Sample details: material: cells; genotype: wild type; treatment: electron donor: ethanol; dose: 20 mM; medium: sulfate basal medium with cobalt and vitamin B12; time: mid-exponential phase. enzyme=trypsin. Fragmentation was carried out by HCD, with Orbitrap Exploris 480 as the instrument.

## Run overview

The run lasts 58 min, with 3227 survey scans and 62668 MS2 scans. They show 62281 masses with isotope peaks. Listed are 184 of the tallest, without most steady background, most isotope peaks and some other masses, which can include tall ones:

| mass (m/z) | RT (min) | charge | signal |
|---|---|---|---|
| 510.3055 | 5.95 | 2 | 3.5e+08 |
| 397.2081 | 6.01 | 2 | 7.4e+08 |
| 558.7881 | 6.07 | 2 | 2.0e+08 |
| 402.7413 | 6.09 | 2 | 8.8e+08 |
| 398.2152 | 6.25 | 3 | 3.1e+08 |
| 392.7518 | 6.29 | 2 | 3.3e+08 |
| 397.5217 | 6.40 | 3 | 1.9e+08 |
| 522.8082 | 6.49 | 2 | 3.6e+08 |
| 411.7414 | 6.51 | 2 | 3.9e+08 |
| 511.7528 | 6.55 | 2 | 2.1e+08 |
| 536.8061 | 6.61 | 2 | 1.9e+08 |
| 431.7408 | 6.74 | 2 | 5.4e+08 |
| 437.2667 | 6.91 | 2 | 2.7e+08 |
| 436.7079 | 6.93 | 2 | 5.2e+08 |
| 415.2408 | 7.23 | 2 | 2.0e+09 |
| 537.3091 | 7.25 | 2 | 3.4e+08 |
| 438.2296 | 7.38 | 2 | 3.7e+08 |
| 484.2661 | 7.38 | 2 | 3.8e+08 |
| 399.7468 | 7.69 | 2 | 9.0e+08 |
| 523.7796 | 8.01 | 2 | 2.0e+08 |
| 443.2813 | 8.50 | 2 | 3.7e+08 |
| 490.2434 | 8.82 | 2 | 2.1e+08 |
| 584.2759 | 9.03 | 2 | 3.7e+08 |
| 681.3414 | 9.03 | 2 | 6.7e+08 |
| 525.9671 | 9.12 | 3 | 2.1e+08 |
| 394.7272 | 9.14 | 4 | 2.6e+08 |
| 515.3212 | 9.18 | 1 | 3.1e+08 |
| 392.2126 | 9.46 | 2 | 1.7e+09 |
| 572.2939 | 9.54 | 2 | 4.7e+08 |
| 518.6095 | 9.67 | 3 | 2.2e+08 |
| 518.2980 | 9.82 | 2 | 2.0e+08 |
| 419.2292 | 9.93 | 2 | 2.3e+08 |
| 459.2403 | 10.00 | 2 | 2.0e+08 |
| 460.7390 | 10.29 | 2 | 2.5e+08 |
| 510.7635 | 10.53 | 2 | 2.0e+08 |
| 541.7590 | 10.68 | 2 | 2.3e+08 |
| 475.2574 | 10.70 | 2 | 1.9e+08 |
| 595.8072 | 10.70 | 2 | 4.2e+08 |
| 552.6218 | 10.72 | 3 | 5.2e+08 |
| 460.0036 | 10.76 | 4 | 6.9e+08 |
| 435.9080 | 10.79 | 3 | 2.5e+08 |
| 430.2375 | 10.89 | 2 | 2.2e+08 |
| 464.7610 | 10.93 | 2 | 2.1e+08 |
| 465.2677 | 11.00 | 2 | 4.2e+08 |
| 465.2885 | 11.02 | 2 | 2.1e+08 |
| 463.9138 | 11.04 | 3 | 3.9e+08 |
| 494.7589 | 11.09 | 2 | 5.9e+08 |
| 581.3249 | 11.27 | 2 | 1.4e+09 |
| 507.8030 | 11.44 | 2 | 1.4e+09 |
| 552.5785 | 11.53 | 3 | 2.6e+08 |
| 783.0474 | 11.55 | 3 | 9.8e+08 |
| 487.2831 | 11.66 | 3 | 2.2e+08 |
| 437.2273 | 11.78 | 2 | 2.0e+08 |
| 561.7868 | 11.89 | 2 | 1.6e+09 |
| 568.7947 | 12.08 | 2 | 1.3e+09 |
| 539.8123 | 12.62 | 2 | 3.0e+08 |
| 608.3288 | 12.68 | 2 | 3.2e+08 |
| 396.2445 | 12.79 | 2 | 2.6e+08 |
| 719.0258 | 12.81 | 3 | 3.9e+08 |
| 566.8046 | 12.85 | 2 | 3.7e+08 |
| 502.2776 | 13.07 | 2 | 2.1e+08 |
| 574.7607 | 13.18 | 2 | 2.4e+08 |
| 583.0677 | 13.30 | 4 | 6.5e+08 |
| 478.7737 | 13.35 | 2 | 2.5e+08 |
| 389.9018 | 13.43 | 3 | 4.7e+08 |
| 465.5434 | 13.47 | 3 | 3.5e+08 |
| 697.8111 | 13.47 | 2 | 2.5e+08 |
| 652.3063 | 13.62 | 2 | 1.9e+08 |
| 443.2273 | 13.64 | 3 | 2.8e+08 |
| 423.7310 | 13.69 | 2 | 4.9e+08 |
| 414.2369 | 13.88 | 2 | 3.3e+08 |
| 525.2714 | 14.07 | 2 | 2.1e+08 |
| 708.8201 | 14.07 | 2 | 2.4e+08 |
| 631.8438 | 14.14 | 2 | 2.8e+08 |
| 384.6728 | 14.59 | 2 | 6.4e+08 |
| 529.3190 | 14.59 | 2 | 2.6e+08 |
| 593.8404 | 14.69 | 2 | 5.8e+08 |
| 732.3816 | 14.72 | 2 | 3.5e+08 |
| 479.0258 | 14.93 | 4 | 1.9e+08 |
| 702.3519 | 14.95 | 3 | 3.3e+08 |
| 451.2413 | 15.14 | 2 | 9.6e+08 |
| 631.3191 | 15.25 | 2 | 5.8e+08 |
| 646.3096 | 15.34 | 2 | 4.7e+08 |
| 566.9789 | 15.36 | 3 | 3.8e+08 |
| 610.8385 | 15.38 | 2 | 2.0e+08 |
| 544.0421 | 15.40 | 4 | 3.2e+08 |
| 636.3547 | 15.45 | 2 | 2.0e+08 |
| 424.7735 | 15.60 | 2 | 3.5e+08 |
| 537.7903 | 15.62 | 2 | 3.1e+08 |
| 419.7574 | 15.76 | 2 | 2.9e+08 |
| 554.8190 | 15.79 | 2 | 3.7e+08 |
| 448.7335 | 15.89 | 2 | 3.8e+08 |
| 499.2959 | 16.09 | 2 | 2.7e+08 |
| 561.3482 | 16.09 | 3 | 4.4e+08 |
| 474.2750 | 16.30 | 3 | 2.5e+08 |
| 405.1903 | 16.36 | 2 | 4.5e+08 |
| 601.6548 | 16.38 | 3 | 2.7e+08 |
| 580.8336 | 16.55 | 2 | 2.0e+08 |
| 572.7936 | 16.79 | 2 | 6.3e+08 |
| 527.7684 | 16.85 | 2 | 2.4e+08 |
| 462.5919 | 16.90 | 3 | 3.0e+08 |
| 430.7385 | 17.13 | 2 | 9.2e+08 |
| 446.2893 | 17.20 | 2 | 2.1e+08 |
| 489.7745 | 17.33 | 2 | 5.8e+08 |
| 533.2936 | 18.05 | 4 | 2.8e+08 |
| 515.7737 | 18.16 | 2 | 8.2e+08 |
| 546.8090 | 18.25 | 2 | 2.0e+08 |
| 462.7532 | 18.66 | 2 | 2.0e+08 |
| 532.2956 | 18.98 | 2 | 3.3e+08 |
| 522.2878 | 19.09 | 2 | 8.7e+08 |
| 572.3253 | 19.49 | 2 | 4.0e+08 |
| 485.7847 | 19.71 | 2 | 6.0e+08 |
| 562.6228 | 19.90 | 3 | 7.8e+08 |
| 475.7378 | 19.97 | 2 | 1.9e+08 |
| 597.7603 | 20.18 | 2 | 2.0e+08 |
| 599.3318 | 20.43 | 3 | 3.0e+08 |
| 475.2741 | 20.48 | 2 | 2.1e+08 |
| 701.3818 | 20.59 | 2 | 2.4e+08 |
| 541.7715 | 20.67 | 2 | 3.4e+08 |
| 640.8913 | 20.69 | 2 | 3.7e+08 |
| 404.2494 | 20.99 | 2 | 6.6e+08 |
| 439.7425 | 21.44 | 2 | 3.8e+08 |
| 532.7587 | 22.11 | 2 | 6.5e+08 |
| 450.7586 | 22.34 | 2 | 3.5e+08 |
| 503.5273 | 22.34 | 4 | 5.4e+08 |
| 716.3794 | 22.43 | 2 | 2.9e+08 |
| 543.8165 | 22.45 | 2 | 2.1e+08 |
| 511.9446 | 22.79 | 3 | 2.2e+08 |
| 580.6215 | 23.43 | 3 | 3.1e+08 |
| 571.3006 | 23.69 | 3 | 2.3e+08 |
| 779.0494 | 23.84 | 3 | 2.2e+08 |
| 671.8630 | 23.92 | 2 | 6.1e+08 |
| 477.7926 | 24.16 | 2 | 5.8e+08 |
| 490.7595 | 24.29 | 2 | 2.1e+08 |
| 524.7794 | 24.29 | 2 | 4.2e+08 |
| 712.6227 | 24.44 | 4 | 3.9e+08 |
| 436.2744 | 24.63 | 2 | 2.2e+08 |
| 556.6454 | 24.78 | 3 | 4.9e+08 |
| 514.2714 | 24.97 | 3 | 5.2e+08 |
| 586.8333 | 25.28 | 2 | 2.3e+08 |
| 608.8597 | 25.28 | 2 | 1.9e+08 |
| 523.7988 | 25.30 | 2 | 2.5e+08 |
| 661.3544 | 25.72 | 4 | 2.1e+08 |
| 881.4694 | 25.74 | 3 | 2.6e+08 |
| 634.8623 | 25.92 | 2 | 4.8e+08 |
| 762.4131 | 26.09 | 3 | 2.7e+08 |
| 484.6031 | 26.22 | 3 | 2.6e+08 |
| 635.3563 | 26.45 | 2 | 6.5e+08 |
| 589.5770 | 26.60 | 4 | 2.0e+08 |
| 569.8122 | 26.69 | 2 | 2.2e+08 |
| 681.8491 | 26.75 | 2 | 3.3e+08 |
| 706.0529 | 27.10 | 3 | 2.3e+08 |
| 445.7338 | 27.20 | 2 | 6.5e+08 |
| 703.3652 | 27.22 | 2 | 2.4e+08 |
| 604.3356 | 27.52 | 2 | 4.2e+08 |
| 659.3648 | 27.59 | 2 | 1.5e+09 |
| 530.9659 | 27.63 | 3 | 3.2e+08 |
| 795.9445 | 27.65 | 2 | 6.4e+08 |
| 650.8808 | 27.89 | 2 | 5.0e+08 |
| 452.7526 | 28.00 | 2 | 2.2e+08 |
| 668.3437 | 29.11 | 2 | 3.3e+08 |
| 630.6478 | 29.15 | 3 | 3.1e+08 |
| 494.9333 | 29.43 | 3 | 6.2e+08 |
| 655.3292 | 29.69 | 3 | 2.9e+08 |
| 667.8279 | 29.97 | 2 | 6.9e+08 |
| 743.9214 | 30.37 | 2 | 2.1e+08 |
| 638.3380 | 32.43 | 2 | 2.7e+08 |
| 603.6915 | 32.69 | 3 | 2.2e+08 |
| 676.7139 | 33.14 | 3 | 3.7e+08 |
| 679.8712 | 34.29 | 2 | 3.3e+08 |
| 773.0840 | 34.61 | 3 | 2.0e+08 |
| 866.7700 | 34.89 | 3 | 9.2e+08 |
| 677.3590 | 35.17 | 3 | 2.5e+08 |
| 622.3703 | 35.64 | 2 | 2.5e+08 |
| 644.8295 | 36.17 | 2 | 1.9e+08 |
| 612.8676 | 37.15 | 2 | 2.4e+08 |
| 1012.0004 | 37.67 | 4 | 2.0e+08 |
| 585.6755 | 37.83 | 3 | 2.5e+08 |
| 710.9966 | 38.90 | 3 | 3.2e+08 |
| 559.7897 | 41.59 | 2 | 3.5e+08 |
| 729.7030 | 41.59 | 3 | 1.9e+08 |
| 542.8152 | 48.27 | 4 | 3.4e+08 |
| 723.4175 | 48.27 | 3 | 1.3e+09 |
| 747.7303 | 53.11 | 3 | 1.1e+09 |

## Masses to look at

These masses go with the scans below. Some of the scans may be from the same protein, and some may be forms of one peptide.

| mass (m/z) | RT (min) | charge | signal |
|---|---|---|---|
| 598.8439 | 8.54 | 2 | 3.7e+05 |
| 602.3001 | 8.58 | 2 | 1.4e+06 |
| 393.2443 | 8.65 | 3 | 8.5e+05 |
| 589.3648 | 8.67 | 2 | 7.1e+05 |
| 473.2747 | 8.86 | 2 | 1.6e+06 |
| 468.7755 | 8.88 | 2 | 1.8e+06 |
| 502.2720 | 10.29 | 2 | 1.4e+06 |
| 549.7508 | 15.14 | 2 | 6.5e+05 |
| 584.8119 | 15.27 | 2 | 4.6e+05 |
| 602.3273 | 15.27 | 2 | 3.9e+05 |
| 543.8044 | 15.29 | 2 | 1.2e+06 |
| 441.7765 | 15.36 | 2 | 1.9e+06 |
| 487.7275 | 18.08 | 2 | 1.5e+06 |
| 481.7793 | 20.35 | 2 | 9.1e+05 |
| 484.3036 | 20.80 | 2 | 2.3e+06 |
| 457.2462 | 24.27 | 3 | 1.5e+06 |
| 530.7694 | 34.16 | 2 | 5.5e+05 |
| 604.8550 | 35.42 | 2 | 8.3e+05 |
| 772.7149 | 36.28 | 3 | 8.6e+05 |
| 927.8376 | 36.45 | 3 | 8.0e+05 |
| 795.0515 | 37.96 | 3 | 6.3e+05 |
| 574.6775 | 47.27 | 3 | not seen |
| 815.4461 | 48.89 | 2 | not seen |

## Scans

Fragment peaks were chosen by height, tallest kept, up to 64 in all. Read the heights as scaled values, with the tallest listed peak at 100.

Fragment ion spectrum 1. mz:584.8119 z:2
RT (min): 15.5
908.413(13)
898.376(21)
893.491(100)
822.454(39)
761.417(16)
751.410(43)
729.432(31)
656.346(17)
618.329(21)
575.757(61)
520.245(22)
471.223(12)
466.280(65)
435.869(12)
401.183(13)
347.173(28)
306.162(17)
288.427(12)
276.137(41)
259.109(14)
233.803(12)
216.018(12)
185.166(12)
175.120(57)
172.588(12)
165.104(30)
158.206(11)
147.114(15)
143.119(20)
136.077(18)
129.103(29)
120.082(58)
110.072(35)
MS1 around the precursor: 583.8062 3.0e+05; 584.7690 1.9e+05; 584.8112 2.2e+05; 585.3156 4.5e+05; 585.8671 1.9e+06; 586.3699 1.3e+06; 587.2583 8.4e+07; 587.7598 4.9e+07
Top hit: FQAAGVEPPPR (confidence 0.99)
From: Type I-E CRISPR-associated protein Cas6/Cse3/CasE (cas6e, A0A4P6HZG2, Solidesulfovibrio carbinolicus)
Peak annotations:
m/z 175.120: y1
m/z 466.280: y4
m/z 751.410: y7
m/z 822.454: y8
m/z 893.491: y9
m/z 276.137: b2
m/z 347.173: b3
m/z 259.109: b2-NH3
m/z 401.183: b4-NH3
m/z 120.082: F immonium

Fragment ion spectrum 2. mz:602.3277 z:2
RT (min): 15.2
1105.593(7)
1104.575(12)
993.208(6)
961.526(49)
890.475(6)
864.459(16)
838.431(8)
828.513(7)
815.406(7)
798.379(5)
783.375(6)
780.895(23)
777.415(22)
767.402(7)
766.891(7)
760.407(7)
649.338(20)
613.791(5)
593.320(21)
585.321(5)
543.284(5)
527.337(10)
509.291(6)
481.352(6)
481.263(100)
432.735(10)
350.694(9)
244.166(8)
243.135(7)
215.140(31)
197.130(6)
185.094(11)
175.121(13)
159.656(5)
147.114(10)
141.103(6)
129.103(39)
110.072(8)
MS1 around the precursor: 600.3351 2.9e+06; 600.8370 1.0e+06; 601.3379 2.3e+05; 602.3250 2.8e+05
Top hit: ELPSKMETLR (confidence 0.99)
From: Cyclic nucleotide-binding protein (C3Y92_13205, A0A4P6HLU7, Solidesulfovibrio carbinolicus)
Peak annotations:
m/z 175.121: y1
m/z 649.338: y5
m/z 777.415: y6
m/z 864.459: y7
m/z 432.735: y7^2
m/z 961.526: y8
m/z 481.263: y8^2
m/z 243.135: b2
m/z 815.406: b7
m/z 760.407: y6-NH3
m/z 798.379: b7-NH3
m/z 215.140: a2
m/z 593.320: precursor-H2O^2
m/z 185.094: internal PS

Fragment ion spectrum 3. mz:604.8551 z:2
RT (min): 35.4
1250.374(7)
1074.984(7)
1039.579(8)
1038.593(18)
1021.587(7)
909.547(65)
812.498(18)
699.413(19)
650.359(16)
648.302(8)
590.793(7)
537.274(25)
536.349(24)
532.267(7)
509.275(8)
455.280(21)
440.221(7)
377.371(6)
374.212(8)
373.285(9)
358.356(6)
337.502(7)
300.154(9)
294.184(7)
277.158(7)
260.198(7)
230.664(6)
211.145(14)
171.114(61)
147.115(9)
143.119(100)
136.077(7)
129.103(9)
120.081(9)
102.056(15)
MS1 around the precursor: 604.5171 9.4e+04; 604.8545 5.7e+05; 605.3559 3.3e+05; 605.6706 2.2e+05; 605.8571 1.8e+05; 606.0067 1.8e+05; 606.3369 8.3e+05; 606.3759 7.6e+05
Top hit: AVEPLYYIIK (confidence 0.99)
From: Cyclic nucleotide-binding protein (C3Y92_13205, A0A4P6HLU7, Solidesulfovibrio carbinolicus)
Peak annotations:
m/z 147.115: y1
m/z 260.198: y2
m/z 373.285: y3
m/z 536.349: y4
m/z 699.413: y5
m/z 812.498: y6
m/z 909.547: y7
m/z 455.280: y7^2
m/z 1038.593: y8
m/z 171.114: b2
m/z 300.154: b3
m/z 129.103: y1-H2O
m/z 143.119: a2
m/z 211.145: internal PL
m/z 277.158: internal LY
m/z 374.212: internal PLY
m/z 440.221: internal LYY
m/z 537.274: internal PLYY
m/z 650.359: internal PLYYI
m/z 102.056: E immonium
m/z 136.077: Y immonium

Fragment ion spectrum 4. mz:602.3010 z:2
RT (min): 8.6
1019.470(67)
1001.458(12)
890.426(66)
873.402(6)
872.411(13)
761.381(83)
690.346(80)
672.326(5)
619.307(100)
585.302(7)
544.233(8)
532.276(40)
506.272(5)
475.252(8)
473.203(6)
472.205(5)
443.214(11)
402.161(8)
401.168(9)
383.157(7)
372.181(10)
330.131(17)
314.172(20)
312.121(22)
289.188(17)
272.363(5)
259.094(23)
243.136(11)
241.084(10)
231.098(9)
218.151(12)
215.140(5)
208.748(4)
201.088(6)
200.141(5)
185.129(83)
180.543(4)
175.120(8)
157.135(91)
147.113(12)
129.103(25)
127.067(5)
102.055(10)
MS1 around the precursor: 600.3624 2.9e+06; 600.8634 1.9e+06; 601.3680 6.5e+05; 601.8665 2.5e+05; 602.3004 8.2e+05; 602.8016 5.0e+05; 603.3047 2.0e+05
Top hit: ALEEAASGGEAAK (confidence 0.99)
From: Peptide ABC transporter permease (C3Y92_09445, A0A4P6HJP4, Solidesulfovibrio carbinolicus)
Peak annotations:
m/z 147.113: y1
m/z 218.151: y2
m/z 289.188: y3
m/z 475.252: y5
m/z 532.276: y6
m/z 619.307: y7
m/z 690.346: y8
m/z 761.381: y9
m/z 890.426: y10
m/z 1019.470: y11
m/z 185.129: b2
m/z 314.172: b3
m/z 443.214: b4
m/z 672.326: b7
m/z 129.103: y1-H2O
m/z 200.141: y2-H2O
m/z 872.411: y10-H2O
m/z 873.402: y10-NH3
m/z 1001.458: y11-H2O
m/z 157.135: a2
m/z 201.088: internal EA
m/z 215.140: internal LE-CO
m/z 231.098: internal EE-CO
m/z 241.084: internal EE-H2O
m/z 243.136: internal LE
m/z 259.094: internal EE
m/z 312.121: internal EEA-H2O
m/z 330.131: internal EEA
m/z 372.181: internal LEE
m/z 401.168: internal EEAA
m/z 102.055: E immonium

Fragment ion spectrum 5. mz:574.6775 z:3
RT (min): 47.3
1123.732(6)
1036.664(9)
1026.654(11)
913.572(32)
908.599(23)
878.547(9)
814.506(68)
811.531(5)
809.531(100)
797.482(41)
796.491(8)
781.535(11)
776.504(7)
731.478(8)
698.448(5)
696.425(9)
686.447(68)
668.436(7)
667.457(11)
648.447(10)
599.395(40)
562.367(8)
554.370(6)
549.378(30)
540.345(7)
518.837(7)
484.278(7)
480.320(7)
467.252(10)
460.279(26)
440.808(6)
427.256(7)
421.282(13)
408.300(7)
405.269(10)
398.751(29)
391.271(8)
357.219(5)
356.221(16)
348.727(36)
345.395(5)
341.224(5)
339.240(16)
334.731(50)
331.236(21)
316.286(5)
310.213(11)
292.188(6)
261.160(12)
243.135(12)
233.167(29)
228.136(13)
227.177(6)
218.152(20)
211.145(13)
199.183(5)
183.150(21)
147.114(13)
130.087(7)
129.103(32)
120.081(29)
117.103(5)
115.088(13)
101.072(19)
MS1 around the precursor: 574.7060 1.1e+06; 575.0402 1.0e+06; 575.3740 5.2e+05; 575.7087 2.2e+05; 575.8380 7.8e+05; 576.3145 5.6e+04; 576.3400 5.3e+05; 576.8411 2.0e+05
Top hit: no peptide assigned
Some peaks fit a peptide that may have been co-isolated: FIKPLPLVQLLELAK, 3+, precursor 574.71. Ions: y1 147.114, y2 218.152, b2 261.160, y3 331.236, y4 460.279, b5 599.395, y6 686.447, b7 809.531, y7 814.506, b8 908.599, y8 913.572, y9 1026.654

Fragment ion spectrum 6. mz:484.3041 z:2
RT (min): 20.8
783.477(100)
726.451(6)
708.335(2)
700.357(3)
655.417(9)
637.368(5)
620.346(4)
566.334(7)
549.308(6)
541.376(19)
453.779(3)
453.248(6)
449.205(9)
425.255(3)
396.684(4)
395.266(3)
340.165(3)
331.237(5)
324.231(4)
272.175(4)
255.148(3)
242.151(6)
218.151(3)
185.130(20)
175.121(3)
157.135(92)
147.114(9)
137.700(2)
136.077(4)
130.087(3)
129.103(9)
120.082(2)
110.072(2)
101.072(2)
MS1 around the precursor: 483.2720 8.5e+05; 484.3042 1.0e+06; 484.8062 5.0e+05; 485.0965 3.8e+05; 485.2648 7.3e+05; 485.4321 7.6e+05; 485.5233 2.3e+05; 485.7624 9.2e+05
Top hit: AIGANPLLAK (confidence 0.99)
From: Cyclic nucleotide-binding protein (C3Y92_13205, A0A4P6HLU7, Solidesulfovibrio carbinolicus)
Peak annotations:
m/z 147.114: y1
m/z 218.151: y2
m/z 331.237: y3
m/z 541.376: y5
m/z 655.417: y6
m/z 726.451: y7
m/z 783.477: y8
m/z 185.130: b2
m/z 242.151: b3
m/z 637.368: b7
m/z 129.103: y1-H2O
m/z 130.087: y1-NH3
m/z 620.346: b7-NH3
m/z 157.135: a2
m/z 324.231: internal PLL
m/z 340.165: internal GANP
m/z 395.266: internal PLLA

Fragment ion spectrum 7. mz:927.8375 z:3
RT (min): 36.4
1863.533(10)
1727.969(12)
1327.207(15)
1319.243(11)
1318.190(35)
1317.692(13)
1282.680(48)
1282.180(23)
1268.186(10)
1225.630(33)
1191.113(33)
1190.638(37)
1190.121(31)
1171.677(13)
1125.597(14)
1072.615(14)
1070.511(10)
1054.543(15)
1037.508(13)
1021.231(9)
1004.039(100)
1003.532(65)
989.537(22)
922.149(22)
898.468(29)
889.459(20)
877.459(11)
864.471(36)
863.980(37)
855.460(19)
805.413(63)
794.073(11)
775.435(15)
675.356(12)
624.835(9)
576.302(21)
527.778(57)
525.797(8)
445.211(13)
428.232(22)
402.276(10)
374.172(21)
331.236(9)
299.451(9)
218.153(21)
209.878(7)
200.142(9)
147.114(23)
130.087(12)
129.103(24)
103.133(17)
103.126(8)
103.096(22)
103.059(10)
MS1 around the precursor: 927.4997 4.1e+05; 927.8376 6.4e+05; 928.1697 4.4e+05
Top hit: RRDQVAEAQPPVFDVSPLPFEALAK with an M+1 precursor (confidence 0.99)
From: Cyclic nucleotide-binding protein (C3Y92_13205, A0A4P6HLU7, Solidesulfovibrio carbinolicus)
Peak annotations:
m/z 147.114: y1
m/z 218.153: y2
m/z 331.236: y3
m/z 402.276: y4
m/z 775.435: y7
m/z 1072.615: y10
m/z 1171.677: y11
m/z 863.980: y16^2
m/z 428.232: b3
m/z 855.460: b7
m/z 1054.543: b9
m/z 527.778: b9^2
m/z 576.302: b10^2
m/z 624.835: b11^2
m/z 805.413: b14^2
m/z 898.468: b16^2
m/z 1003.532: b18^2
m/z 1125.597: b20^2
m/z 1190.121: b21^2
m/z 1225.630: b22^2
m/z 1282.180: b23^2
m/z 1317.692: b24^2
m/z 129.103: y1-H2O
m/z 130.087: y1-NH3
m/z 200.142: y2-H2O
m/z 1037.508: b9-NH3
m/z 889.459: b16-H2O^2
m/z 374.172: internal PFE
m/z 445.211: internal PFEA
m/z 1004.039: b18^2 13C
m/z 1282.680: b23^2 13C
m/z 1318.190: b24^2 13C

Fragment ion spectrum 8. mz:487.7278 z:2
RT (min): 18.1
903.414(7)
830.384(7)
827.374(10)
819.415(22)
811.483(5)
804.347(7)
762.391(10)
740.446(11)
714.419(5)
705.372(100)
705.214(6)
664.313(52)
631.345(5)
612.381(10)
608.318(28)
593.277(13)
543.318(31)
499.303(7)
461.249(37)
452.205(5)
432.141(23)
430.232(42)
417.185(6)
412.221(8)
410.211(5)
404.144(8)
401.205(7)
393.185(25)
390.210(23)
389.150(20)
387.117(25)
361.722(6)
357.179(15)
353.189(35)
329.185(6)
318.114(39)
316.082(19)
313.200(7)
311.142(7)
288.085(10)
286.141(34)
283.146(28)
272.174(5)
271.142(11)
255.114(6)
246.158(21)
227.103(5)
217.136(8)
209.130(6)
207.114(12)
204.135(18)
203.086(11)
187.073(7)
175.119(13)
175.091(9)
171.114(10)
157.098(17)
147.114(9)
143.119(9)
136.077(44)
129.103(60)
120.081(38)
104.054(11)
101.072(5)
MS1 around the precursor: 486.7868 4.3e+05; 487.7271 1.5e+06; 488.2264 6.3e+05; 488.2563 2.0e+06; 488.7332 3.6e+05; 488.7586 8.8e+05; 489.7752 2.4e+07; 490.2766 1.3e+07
Top hit: FYAMTDAR (confidence 0.99)
From: Peptide ABC transporter permease (C3Y92_09445, A0A4P6HJP4, Solidesulfovibrio carbinolicus)
Peak annotations:
m/z 175.119: y1
m/z 246.158: y2
m/z 593.277: y5
m/z 664.313: y6
m/z 827.374: y7
m/z 311.142: b2
m/z 283.146: a2
m/z 104.054: M immonium
m/z 120.081: F immonium
m/z 136.077: Y immonium

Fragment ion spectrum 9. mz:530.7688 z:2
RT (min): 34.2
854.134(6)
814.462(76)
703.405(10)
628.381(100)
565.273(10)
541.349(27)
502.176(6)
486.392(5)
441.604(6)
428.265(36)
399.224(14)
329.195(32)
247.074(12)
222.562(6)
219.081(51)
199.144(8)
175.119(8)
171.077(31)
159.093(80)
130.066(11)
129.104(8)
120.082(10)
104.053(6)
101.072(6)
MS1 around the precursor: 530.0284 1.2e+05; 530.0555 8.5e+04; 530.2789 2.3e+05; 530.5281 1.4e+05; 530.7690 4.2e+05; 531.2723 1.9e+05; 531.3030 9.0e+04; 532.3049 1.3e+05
Top hit: DMWSLVGPR (confidence 0.99)
From: Peptide ABC transporter permease (C3Y92_09445, A0A4P6HJP4, Solidesulfovibrio carbinolicus)
Peak annotations:
m/z 175.119: y1
m/z 329.195: y3
m/z 428.265: y4
m/z 541.349: y5
m/z 628.381: y6
m/z 814.462: y7
m/z 247.074: b2
m/z 399.224: y7-NH3^2
m/z 502.176: b4-H2O
m/z 219.081: a2
m/z 104.053: M immonium
m/z 159.093: W immonium

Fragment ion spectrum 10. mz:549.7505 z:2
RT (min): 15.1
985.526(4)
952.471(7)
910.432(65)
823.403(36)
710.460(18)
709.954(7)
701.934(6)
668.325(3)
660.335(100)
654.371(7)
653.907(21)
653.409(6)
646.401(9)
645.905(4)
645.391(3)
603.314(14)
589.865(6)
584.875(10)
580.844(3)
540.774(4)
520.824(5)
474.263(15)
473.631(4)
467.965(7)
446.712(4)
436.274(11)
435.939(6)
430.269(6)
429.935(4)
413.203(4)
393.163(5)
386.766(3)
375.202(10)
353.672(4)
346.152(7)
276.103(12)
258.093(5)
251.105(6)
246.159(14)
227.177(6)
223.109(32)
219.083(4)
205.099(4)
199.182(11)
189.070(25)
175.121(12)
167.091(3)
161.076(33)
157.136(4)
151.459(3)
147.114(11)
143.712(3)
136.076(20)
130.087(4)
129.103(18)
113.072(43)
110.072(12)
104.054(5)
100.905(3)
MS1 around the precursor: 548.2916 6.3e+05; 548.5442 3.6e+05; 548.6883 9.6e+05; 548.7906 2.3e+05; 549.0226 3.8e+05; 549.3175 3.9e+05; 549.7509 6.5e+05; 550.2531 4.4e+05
Top hit: GMSYGEVEAR (confidence 0.99)
From: Thioesterase (C3Y92_13265, A0A4P6HLR9, Solidesulfovibrio carbinolicus)
Peak annotations:
m/z 175.121: y1
m/z 246.159: y2
m/z 375.202: y3
m/z 603.314: y5
m/z 660.335: y6
m/z 823.403: y7
m/z 910.432: y8
m/z 189.070: b2
m/z 276.103: b3
m/z 446.712: y8-H2O^2
m/z 258.093: b3-H2O
m/z 161.076: a2
m/z 219.083: internal MS
m/z 223.109: internal SY-CO
m/z 251.105: internal SY
m/z 104.054: M immonium
m/z 136.076: Y immonium

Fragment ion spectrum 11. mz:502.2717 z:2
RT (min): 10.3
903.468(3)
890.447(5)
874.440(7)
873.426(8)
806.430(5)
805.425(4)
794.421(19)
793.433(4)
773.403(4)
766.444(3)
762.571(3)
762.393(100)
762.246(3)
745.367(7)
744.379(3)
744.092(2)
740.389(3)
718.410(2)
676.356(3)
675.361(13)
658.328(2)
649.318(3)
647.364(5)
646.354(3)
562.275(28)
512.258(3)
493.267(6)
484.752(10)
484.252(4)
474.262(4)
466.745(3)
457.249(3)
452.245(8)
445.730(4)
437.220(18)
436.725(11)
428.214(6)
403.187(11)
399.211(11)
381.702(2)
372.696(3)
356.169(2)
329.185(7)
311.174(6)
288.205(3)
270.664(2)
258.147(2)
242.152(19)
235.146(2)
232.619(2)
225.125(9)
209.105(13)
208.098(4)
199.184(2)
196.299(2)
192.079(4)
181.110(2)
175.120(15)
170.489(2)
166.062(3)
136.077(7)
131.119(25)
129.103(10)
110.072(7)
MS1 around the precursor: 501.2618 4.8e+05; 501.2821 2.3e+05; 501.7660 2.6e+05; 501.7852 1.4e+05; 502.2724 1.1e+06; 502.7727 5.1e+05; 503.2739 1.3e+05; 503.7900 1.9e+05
Top hit: LQSLYSHR (confidence 0.99)
From: Cyclic nucleotide-binding protein (C3Y92_13205, A0A4P6HLU7, Solidesulfovibrio carbinolicus)
Peak annotations:
m/z 175.120: y1
m/z 399.211: y3
m/z 562.275: y4
m/z 675.361: y5
m/z 762.393: y6
m/z 381.702: y6^2
m/z 890.447: y7
m/z 445.730: y7^2
m/z 242.152: b2
m/z 329.185: b3
m/z 658.328: y5-NH3
m/z 744.379: y6-H2O
m/z 745.367: y6-NH3
m/z 372.696: y6-H2O^2
m/z 873.426: y7-NH3
m/z 436.725: y7-H2O^2
m/z 437.220: y7-NH3^2
m/z 225.125: b2-NH3
m/z 311.174: b3-H2O
m/z 493.267: precursor-H2O^2
m/z 110.072: H immonium
m/z 136.077: Y immonium

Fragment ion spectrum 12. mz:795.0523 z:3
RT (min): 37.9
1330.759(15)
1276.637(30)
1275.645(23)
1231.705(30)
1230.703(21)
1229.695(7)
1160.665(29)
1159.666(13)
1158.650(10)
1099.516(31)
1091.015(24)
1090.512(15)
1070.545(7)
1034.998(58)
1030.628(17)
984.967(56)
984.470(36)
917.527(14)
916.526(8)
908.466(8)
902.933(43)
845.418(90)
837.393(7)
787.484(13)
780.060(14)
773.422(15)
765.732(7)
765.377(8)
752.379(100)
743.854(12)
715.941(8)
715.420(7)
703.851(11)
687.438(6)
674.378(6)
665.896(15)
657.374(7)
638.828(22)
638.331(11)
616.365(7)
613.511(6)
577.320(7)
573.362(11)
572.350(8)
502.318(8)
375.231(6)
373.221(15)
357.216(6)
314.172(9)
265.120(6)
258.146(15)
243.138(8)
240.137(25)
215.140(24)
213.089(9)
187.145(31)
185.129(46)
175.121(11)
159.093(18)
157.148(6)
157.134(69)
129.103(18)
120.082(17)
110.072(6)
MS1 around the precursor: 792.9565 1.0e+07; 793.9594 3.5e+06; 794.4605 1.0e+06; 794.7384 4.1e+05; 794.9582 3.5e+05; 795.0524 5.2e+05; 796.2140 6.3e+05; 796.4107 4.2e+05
Top hit: none found

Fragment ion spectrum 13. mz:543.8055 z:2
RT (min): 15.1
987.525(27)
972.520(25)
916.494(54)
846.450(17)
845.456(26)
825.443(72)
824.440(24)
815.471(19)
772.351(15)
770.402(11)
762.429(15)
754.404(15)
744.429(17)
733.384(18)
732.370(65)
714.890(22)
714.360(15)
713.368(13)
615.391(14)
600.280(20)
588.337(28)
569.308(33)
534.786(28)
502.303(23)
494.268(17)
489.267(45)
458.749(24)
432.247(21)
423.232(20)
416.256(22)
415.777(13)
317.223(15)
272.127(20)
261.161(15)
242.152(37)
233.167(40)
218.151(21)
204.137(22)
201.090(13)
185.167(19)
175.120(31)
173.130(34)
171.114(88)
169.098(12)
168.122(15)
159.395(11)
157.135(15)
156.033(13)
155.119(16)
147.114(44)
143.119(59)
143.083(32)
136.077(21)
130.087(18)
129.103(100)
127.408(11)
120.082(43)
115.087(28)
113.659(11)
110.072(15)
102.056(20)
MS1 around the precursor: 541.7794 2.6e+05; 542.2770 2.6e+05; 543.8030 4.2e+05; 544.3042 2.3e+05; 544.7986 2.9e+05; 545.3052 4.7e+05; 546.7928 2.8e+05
Top hit: VAALYHDIGK (confidence 0.99)
From: Cyclic nucleotide-binding protein (C3Y92_13205, A0A4P6HLU7, Solidesulfovibrio carbinolicus)
Peak annotations:
m/z 147.114: y1
m/z 204.137: y2
m/z 317.223: y3
m/z 432.247: y4
m/z 569.308: y5
m/z 732.370: y6
m/z 845.456: y7
m/z 423.232: y7^2
m/z 916.494: y8
m/z 458.749: y8^2
m/z 987.525: y9
m/z 494.268: y9^2
m/z 171.114: b2
m/z 242.152: b3
m/z 770.402: b7
m/z 129.103: y1-H2O
m/z 130.087: y1-NH3
m/z 714.360: y6-H2O
m/z 143.119: a2
m/z 110.072: H immonium
m/z 136.077: Y immonium
Probably mixed in: AAEAELAAAAAK, 2+, precursor 543.80. Ions: b2 143.083, y2 218.151, b3 272.127, y6 502.303, y8 744.429, y9 815.471

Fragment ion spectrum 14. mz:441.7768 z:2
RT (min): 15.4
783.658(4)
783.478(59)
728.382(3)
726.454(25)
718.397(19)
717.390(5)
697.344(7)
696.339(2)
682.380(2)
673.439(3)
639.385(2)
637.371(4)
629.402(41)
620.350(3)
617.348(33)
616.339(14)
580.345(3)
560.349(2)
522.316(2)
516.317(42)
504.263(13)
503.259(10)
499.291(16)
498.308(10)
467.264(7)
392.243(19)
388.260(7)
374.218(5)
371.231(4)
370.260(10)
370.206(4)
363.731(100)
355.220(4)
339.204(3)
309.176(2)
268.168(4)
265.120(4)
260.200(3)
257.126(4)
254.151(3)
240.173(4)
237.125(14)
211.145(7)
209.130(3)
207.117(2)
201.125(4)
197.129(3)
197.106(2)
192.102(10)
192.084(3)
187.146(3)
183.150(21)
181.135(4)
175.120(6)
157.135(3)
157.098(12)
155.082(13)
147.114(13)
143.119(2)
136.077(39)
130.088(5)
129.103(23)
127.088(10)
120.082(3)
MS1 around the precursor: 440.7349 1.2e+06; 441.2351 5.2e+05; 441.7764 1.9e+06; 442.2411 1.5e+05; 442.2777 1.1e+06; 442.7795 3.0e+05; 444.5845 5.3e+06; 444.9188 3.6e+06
Top hit: VGPIQQLK (confidence 0.99)
From: Cyclic nucleotide-binding protein (C3Y92_13205, A0A4P6HLU7, Solidesulfovibrio carbinolicus)
Peak annotations:
m/z 147.114: y1
m/z 260.200: y2
m/z 388.260: y3
m/z 516.317: y4
m/z 629.402: y5
m/z 726.454: y6
m/z 363.731: y6^2
m/z 783.478: y7
m/z 392.243: y7^2
m/z 157.098: b2
m/z 254.151: b3
m/z 130.088: y1-NH3
m/z 371.231: y3-NH3
m/z 498.308: y4-H2O
m/z 499.291: y4-NH3
m/z 355.220: y6-NH3^2
m/z 129.103: a2
m/z 127.088: internal GP-CO
m/z 155.082: internal GP
m/z 183.150: internal PI-CO
m/z 211.145: internal PI
m/z 257.126: internal QQ
m/z 268.168: internal GPI
m/z 339.204: internal PIQ
m/z 467.264: internal PIQQ
m/z 580.345: internal PIQQL

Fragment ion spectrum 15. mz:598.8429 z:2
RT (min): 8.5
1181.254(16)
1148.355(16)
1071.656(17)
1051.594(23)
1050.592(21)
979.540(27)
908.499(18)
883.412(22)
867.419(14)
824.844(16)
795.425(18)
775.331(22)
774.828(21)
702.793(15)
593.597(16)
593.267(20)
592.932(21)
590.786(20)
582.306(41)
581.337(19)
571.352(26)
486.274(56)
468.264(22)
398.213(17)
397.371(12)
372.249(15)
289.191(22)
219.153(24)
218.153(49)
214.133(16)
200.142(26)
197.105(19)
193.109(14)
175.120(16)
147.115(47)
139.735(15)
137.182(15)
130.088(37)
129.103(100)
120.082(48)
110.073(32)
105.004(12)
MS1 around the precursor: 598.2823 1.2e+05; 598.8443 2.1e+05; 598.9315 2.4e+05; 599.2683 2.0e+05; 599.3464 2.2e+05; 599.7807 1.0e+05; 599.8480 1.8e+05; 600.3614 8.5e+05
Top hit: GRPGGPTATLAAK (confidence 0.85) / other (confidence 0.15)
From: Peptide ABC transporter permease (C3Y92_09445, A0A4P6HJP4, Solidesulfovibrio carbinolicus)
Peak annotations:
m/z 147.115: y1
m/z 218.153: y2
m/z 289.191: y3
m/z 214.133: b2
m/z 795.425: b9
m/z 398.213: b9^2
m/z 908.499: b10
m/z 979.540: b11
m/z 1050.592: b12
m/z 129.103: y1-H2O
m/z 130.088: y1-NH3
m/z 200.142: y2-H2O
m/z 197.105: b2-NH3
m/z 1051.594: b12 13C

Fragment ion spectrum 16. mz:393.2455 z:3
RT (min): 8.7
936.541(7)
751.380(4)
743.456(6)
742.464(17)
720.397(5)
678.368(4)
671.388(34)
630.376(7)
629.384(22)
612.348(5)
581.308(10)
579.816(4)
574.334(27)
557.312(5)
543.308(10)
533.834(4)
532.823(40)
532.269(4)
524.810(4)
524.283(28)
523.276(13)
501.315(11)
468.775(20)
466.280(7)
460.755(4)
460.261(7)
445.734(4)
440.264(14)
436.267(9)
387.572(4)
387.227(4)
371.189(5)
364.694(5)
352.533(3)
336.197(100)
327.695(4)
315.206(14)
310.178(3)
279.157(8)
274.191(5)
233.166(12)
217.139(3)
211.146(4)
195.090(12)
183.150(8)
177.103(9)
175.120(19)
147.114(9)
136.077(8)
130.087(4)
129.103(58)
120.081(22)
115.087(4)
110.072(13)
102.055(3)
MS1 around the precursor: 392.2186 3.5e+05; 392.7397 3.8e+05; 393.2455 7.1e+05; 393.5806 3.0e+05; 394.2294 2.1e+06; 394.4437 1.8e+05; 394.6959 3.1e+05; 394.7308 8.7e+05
Top hit: IKGHIQNIVR (confidence 0.99)
From: Cyclic nucleotide-binding protein (C3Y92_13205, A0A4P6HLU7, Solidesulfovibrio carbinolicus)
Peak annotations:
m/z 175.120: y1
m/z 274.191: y2
m/z 501.315: y4
m/z 629.384: y5
m/z 742.464: y6
m/z 440.264: y7^2
m/z 936.541: y8
m/z 468.775: y8^2
m/z 532.823: y9^2
m/z 436.267: b4
m/z 612.348: y5-NH3
m/z 460.261: y8-NH3^2
m/z 387.227: b7-H2O^2
m/z 387.572: precursor-NH3^3
m/z 110.072: H immonium

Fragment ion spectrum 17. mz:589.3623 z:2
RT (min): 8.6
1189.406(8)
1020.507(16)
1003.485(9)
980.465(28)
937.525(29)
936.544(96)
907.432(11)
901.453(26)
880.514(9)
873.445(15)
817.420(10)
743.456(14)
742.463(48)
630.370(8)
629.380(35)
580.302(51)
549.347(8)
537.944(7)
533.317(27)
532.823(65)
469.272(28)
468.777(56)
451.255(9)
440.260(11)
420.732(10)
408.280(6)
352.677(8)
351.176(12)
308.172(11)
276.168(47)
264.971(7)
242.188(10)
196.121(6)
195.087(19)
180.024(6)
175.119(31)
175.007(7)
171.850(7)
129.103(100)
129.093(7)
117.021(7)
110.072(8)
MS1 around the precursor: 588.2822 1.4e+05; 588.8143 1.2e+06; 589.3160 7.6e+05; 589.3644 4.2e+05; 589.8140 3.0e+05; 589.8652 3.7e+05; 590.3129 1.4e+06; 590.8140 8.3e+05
The same neutral mass as scan 16, at another charge and at about the same time. The peaks in common include that scan's y1, y5, y6, y7^2, y8, y8^2 and y9^2.
Top hit: IKGHIQNIVR (confidence 0.90)
From: Cyclic nucleotide-binding protein (C3Y92_13205, A0A4P6HLU7, Solidesulfovibrio carbinolicus)
Peak annotations:
m/z 175.119: y1
m/z 629.380: y5
m/z 742.463: y6
m/z 440.260: y7^2
m/z 936.544: y8
m/z 468.777: y8^2
m/z 532.823: y9^2
m/z 242.188: b2
m/z 549.347: b5
m/z 308.172: internal GHI
m/z 110.072: H immonium

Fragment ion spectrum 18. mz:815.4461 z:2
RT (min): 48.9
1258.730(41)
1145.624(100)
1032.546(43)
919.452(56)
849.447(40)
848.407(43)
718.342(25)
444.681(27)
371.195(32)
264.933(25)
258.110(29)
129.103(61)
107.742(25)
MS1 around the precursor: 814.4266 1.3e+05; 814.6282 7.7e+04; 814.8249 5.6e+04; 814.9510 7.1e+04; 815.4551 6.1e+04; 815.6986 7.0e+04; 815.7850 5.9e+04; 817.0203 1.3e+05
Top hit: EAGLILLADAIEASSR with an M+1 precursor (confidence 0.90)
From: Cyclic nucleotide-binding protein (C3Y92_13205, A0A4P6HLU7, Solidesulfovibrio carbinolicus)
Peak annotations:
m/z 848.407: y8
m/z 919.452: y9
m/z 1032.546: y10
m/z 1145.624: y11
m/z 258.110: b3
m/z 371.195: b4

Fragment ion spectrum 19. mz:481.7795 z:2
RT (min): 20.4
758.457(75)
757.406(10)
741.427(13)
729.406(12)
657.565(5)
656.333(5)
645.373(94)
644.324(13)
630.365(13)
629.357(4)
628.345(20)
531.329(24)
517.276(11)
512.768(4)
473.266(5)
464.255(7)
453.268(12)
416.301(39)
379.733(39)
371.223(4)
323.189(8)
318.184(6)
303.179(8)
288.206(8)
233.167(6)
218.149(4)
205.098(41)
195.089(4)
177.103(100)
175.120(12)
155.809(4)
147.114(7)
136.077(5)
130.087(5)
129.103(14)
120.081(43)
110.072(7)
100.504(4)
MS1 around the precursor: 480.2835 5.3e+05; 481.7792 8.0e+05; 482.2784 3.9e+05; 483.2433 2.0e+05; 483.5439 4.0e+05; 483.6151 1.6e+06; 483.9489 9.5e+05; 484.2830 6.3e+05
Top hit: GFLNDLRK (confidence 0.99)
From: Peptide ABC transporter permease (C3Y92_09445, A0A4P6HJP4, Solidesulfovibrio carbinolicus)
Peak annotations:
m/z 147.114: y1
m/z 416.301: y3
m/z 531.329: y4
m/z 645.373: y5
m/z 323.189: y5^2
m/z 758.457: y6
m/z 379.733: y6^2
m/z 453.268: y7^2
m/z 205.098: b2
m/z 318.184: b3
m/z 129.103: y1-H2O
m/z 130.087: y1-NH3
m/z 628.345: y5-NH3
m/z 741.427: y6-NH3
m/z 371.223: y6-NH3^2
m/z 177.103: a2
m/z 473.266: precursor-NH3^2
m/z 120.081: F immonium

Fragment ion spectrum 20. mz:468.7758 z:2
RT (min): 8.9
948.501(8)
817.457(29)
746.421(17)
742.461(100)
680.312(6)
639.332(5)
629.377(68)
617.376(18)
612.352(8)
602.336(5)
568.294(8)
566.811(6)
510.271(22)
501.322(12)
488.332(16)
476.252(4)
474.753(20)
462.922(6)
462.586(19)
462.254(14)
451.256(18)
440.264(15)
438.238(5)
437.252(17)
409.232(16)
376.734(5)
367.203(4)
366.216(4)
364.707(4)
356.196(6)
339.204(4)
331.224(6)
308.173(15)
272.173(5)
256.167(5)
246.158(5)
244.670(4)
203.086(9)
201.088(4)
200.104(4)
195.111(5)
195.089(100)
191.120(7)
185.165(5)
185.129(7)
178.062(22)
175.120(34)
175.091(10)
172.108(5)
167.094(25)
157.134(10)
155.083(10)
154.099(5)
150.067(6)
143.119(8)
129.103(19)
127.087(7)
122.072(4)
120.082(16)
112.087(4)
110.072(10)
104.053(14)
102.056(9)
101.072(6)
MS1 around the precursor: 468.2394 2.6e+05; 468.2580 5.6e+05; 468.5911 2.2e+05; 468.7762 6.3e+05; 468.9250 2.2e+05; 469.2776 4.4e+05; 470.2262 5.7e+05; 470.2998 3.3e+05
Compared with scan 17, this peptide measures about 241.17 Da lighter. The peaks in common include scan 17's y1, y5, y6 and y7^2. Shifted by that mass: scan 17's b5 to 308.173 (b3 here).
Top hit: GHIQNIVR (confidence 0.99)
From: Cyclic nucleotide-binding protein (C3Y92_13205, A0A4P6HLU7, Solidesulfovibrio carbinolicus)
Peak annotations:
m/z 175.120: y1
m/z 501.322: y4
m/z 629.377: y5
m/z 742.461: y6
m/z 440.264: y7^2
m/z 195.089: b2
m/z 308.173: b3
m/z 612.352: y5-NH3
m/z 167.094: a2
m/z 356.196: internal IQN
m/z 101.072: Q immonium
m/z 110.072: H immonium
m/z 112.087: R-NH3 immonium
Probably mixed in: QAALAMAEEGKKR, 3+, precursor 468.26. Ions: b2 200.104, y4 488.332, y5 617.376, y6 746.421, y7 817.457, y8 948.501

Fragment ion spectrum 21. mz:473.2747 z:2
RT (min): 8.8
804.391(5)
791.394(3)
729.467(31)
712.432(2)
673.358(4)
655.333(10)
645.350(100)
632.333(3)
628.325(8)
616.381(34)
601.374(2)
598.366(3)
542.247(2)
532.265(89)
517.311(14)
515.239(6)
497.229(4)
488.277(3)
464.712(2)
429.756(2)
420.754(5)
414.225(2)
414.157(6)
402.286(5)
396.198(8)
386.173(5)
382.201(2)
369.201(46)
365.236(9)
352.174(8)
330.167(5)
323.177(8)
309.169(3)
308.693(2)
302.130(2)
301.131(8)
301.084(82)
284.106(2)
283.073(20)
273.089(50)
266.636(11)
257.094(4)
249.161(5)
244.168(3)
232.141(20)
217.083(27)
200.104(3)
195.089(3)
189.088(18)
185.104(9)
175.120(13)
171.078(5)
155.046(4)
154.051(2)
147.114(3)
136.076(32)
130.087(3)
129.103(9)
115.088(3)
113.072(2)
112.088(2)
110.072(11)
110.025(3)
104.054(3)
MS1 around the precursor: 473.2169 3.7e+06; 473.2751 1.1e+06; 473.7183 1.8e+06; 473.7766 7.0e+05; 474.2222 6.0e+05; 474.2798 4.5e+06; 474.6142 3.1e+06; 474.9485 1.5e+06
Top hit: SEIVDRVK (confidence 0.99)
From: Cyclic nucleotide-binding protein (C3Y92_13205, A0A4P6HLU7, Solidesulfovibrio carbinolicus)
Peak annotations:
m/z 147.114: y1
m/z 402.286: y3
m/z 517.311: y4
m/z 616.381: y5
m/z 308.693: y5^2
m/z 729.467: y6
m/z 365.236: y6^2
m/z 429.756: y7^2
m/z 217.083: b2
m/z 330.167: b3
m/z 129.103: y1-H2O
m/z 130.087: y1-NH3
m/z 598.366: y5-H2O
m/z 712.432: y6-NH3
m/z 420.754: y7-H2O^2
m/z 189.088: a2
m/z 112.088: R-NH3 immonium

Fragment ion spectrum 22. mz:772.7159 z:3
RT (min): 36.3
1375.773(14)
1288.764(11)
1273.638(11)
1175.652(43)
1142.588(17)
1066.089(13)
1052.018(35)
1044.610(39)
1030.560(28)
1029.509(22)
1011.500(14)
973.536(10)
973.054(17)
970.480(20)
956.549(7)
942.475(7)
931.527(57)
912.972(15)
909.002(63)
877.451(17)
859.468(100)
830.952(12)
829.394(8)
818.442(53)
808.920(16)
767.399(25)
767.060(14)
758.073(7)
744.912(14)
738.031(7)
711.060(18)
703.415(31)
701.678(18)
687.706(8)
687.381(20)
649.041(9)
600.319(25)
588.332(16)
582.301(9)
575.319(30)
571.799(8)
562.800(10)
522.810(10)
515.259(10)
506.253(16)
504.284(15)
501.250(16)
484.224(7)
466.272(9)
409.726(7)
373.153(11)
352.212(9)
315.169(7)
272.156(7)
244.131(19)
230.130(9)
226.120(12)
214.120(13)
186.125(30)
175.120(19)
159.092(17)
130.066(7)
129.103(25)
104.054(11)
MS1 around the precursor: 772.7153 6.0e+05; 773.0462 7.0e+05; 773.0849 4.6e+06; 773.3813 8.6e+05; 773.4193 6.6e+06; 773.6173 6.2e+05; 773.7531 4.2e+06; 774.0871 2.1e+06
Top hit: NVYDAHQALWELFADRPDR (confidence 0.90)
From: Type I-E CRISPR-associated protein Cas6/Cse3/CasE (cas6e, A0A4P6HZG2, Solidesulfovibrio carbinolicus)
Peak annotations:
m/z 175.120: y1
m/z 272.156: y4^2
m/z 808.920: y13^2
m/z 877.451: y14^2
m/z 912.972: y15^2
m/z 970.480: y16^2
m/z 1052.018: y17^2
m/z 701.678: y17^3
m/z 214.120: b2
m/z 186.125: a2
m/z 159.092: W immonium
Probably mixed in: WADKVGGDISIMLLDKASLER, 3+, precursor 773.08. Ions: b3 373.153, b4 501.250, y4 504.284, y5 575.319, b5 600.319, y6 703.415, y7 818.442, b8 829.394, y8 931.527, b9 942.475, b10 1029.509, y9 1044.610, b11 1142.588, y10 1175.652, b12 1273.638, y12 1375.773

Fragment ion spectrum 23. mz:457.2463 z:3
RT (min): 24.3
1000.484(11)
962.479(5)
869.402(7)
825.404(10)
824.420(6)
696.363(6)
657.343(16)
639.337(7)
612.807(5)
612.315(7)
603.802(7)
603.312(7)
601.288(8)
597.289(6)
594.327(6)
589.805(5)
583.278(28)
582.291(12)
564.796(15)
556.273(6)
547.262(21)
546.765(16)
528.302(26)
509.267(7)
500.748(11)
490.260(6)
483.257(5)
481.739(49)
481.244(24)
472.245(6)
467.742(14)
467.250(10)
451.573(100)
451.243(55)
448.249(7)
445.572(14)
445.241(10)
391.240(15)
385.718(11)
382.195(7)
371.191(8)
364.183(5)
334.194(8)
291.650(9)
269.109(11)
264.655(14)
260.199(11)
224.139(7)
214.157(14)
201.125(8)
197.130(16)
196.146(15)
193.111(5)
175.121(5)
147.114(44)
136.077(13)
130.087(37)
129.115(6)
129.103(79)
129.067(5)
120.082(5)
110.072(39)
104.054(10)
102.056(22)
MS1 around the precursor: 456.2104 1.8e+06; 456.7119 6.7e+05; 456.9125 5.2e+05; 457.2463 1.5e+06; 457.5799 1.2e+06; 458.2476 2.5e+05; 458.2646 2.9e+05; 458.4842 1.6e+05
Top hit: QIKDDLEHMLK (confidence 0.99)
From: Cyclic nucleotide-binding protein (C3Y92_13205, A0A4P6HLU7, Solidesulfovibrio carbinolicus)
Peak annotations:
m/z 147.114: y1
m/z 260.199: y2
m/z 391.240: y3
m/z 528.302: y4
m/z 264.655: y4^2
m/z 657.343: y5
m/z 385.718: y6^2
m/z 1000.484: y8
m/z 500.748: y8^2
m/z 564.796: y9^2
m/z 612.315: b10^2
m/z 129.103: y1-H2O
m/z 130.087: y1-NH3
m/z 639.337: y5-H2O
m/z 224.139: b2-H2O
m/z 582.291: b5-H2O
m/z 583.278: b5-NH3
m/z 291.650: b5-H2O^2
m/z 696.363: b6-NH3
m/z 824.420: b7-H2O
m/z 825.404: b7-NH3
m/z 481.244: b8-H2O^2
m/z 481.739: b8-NH3^2
m/z 546.765: b9-H2O^2
m/z 547.262: b9-NH3^2
m/z 603.312: b10-H2O^2
m/z 603.802: b10-NH3^2
m/z 214.157: a2
m/z 451.243: precursor-H2O^3
m/z 451.573: precursor-NH3^3
m/z 269.109: internal HM
m/z 382.195: internal HML
m/z 472.245: internal IKDD
m/z 102.056: E immonium
m/z 104.054: M immonium
m/z 110.072: H immonium

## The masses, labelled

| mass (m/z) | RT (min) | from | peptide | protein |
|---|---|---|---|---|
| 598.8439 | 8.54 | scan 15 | GRPGGPTATLAAK | Peptide ABC transporter permease (A0A4P6HJP4) |
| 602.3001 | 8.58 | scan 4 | ALEEAASGGEAAK | Peptide ABC transporter permease (A0A4P6HJP4) |
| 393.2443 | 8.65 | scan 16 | IKGHIQNIVR | Cyclic nucleotide-binding protein (A0A4P6HLU7) |
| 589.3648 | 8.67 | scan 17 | IKGHIQNIVR | Cyclic nucleotide-binding protein (A0A4P6HLU7) |
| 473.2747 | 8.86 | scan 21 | SEIVDRVK | Cyclic nucleotide-binding protein (A0A4P6HLU7) |
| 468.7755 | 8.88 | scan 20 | GHIQNIVR | Cyclic nucleotide-binding protein (A0A4P6HLU7) |
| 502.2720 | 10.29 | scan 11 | LQSLYSHR | Cyclic nucleotide-binding protein (A0A4P6HLU7) |
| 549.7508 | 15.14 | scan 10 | GMSYGEVEAR | Thioesterase (A0A4P6HLR9) |
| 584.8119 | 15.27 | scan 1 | FQAAGVEPPPR | cas6e |
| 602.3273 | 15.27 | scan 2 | ELPSKMETLR | Cyclic nucleotide-binding protein (A0A4P6HLU7) |
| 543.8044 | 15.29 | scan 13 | VAALYHDIGK | Cyclic nucleotide-binding protein (A0A4P6HLU7) |
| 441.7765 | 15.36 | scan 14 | VGPIQQLK | Cyclic nucleotide-binding protein (A0A4P6HLU7) |
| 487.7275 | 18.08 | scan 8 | FYAMTDAR | Peptide ABC transporter permease (A0A4P6HJP4) |
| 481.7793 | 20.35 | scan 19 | GFLNDLRK | Peptide ABC transporter permease (A0A4P6HJP4) |
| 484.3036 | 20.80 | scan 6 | AIGANPLLAK | Cyclic nucleotide-binding protein (A0A4P6HLU7) |
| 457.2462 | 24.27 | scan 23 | QIKDDLEHMLK | Cyclic nucleotide-binding protein (A0A4P6HLU7) |
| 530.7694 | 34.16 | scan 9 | DMWSLVGPR | Peptide ABC transporter permease (A0A4P6HJP4) |
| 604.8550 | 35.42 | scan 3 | AVEPLYYIIK | Cyclic nucleotide-binding protein (A0A4P6HLU7) |
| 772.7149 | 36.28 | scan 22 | NVYDAHQALWELFADRPDR | cas6e |
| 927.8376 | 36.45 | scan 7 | RRDQVAEAQPPVFDVSPLPFEALAK with an M+1 precursor | Cyclic nucleotide-binding protein (A0A4P6HLU7) |
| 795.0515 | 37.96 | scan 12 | unknown | - |
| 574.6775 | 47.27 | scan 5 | unknown | - |
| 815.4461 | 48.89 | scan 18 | EAGLILLADAIEASSR with an M+1 precursor | Cyclic nucleotide-binding protein (A0A4P6HLU7) |

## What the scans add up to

- Scans 1 and 22: 2 peptides of Type I-E CRISPR-associated protein Cas6/Cse3/CasE (cas6e, A0A4P6HZG2, Solidesulfovibrio carbinolicus). These scans cover residues 17-35 and 113-123 of its 211 residues.
- Scans 2, 3, 6, 7, 11, 13, 14, 16, 17, 18, 20, 21 and 23: 12 peptides of Cyclic nucleotide-binding protein (C3Y92_13205, A0A4P6HLU7, Solidesulfovibrio carbinolicus). These scans cover residues 2-9, 89-113, 196-205, 216-226, 268-277, 289-304, 552-571, 669-684 and 694-703 of its 771 residues.
- Scans 4, 8, 9, 15 and 19: 5 peptides of Peptide ABC transporter permease (C3Y92_09445, A0A4P6HJP4, Solidesulfovibrio carbinolicus). These scans cover residues 242-254, 374-386, 686-693, 860-868 and 1612-1619 of its 1658 residues.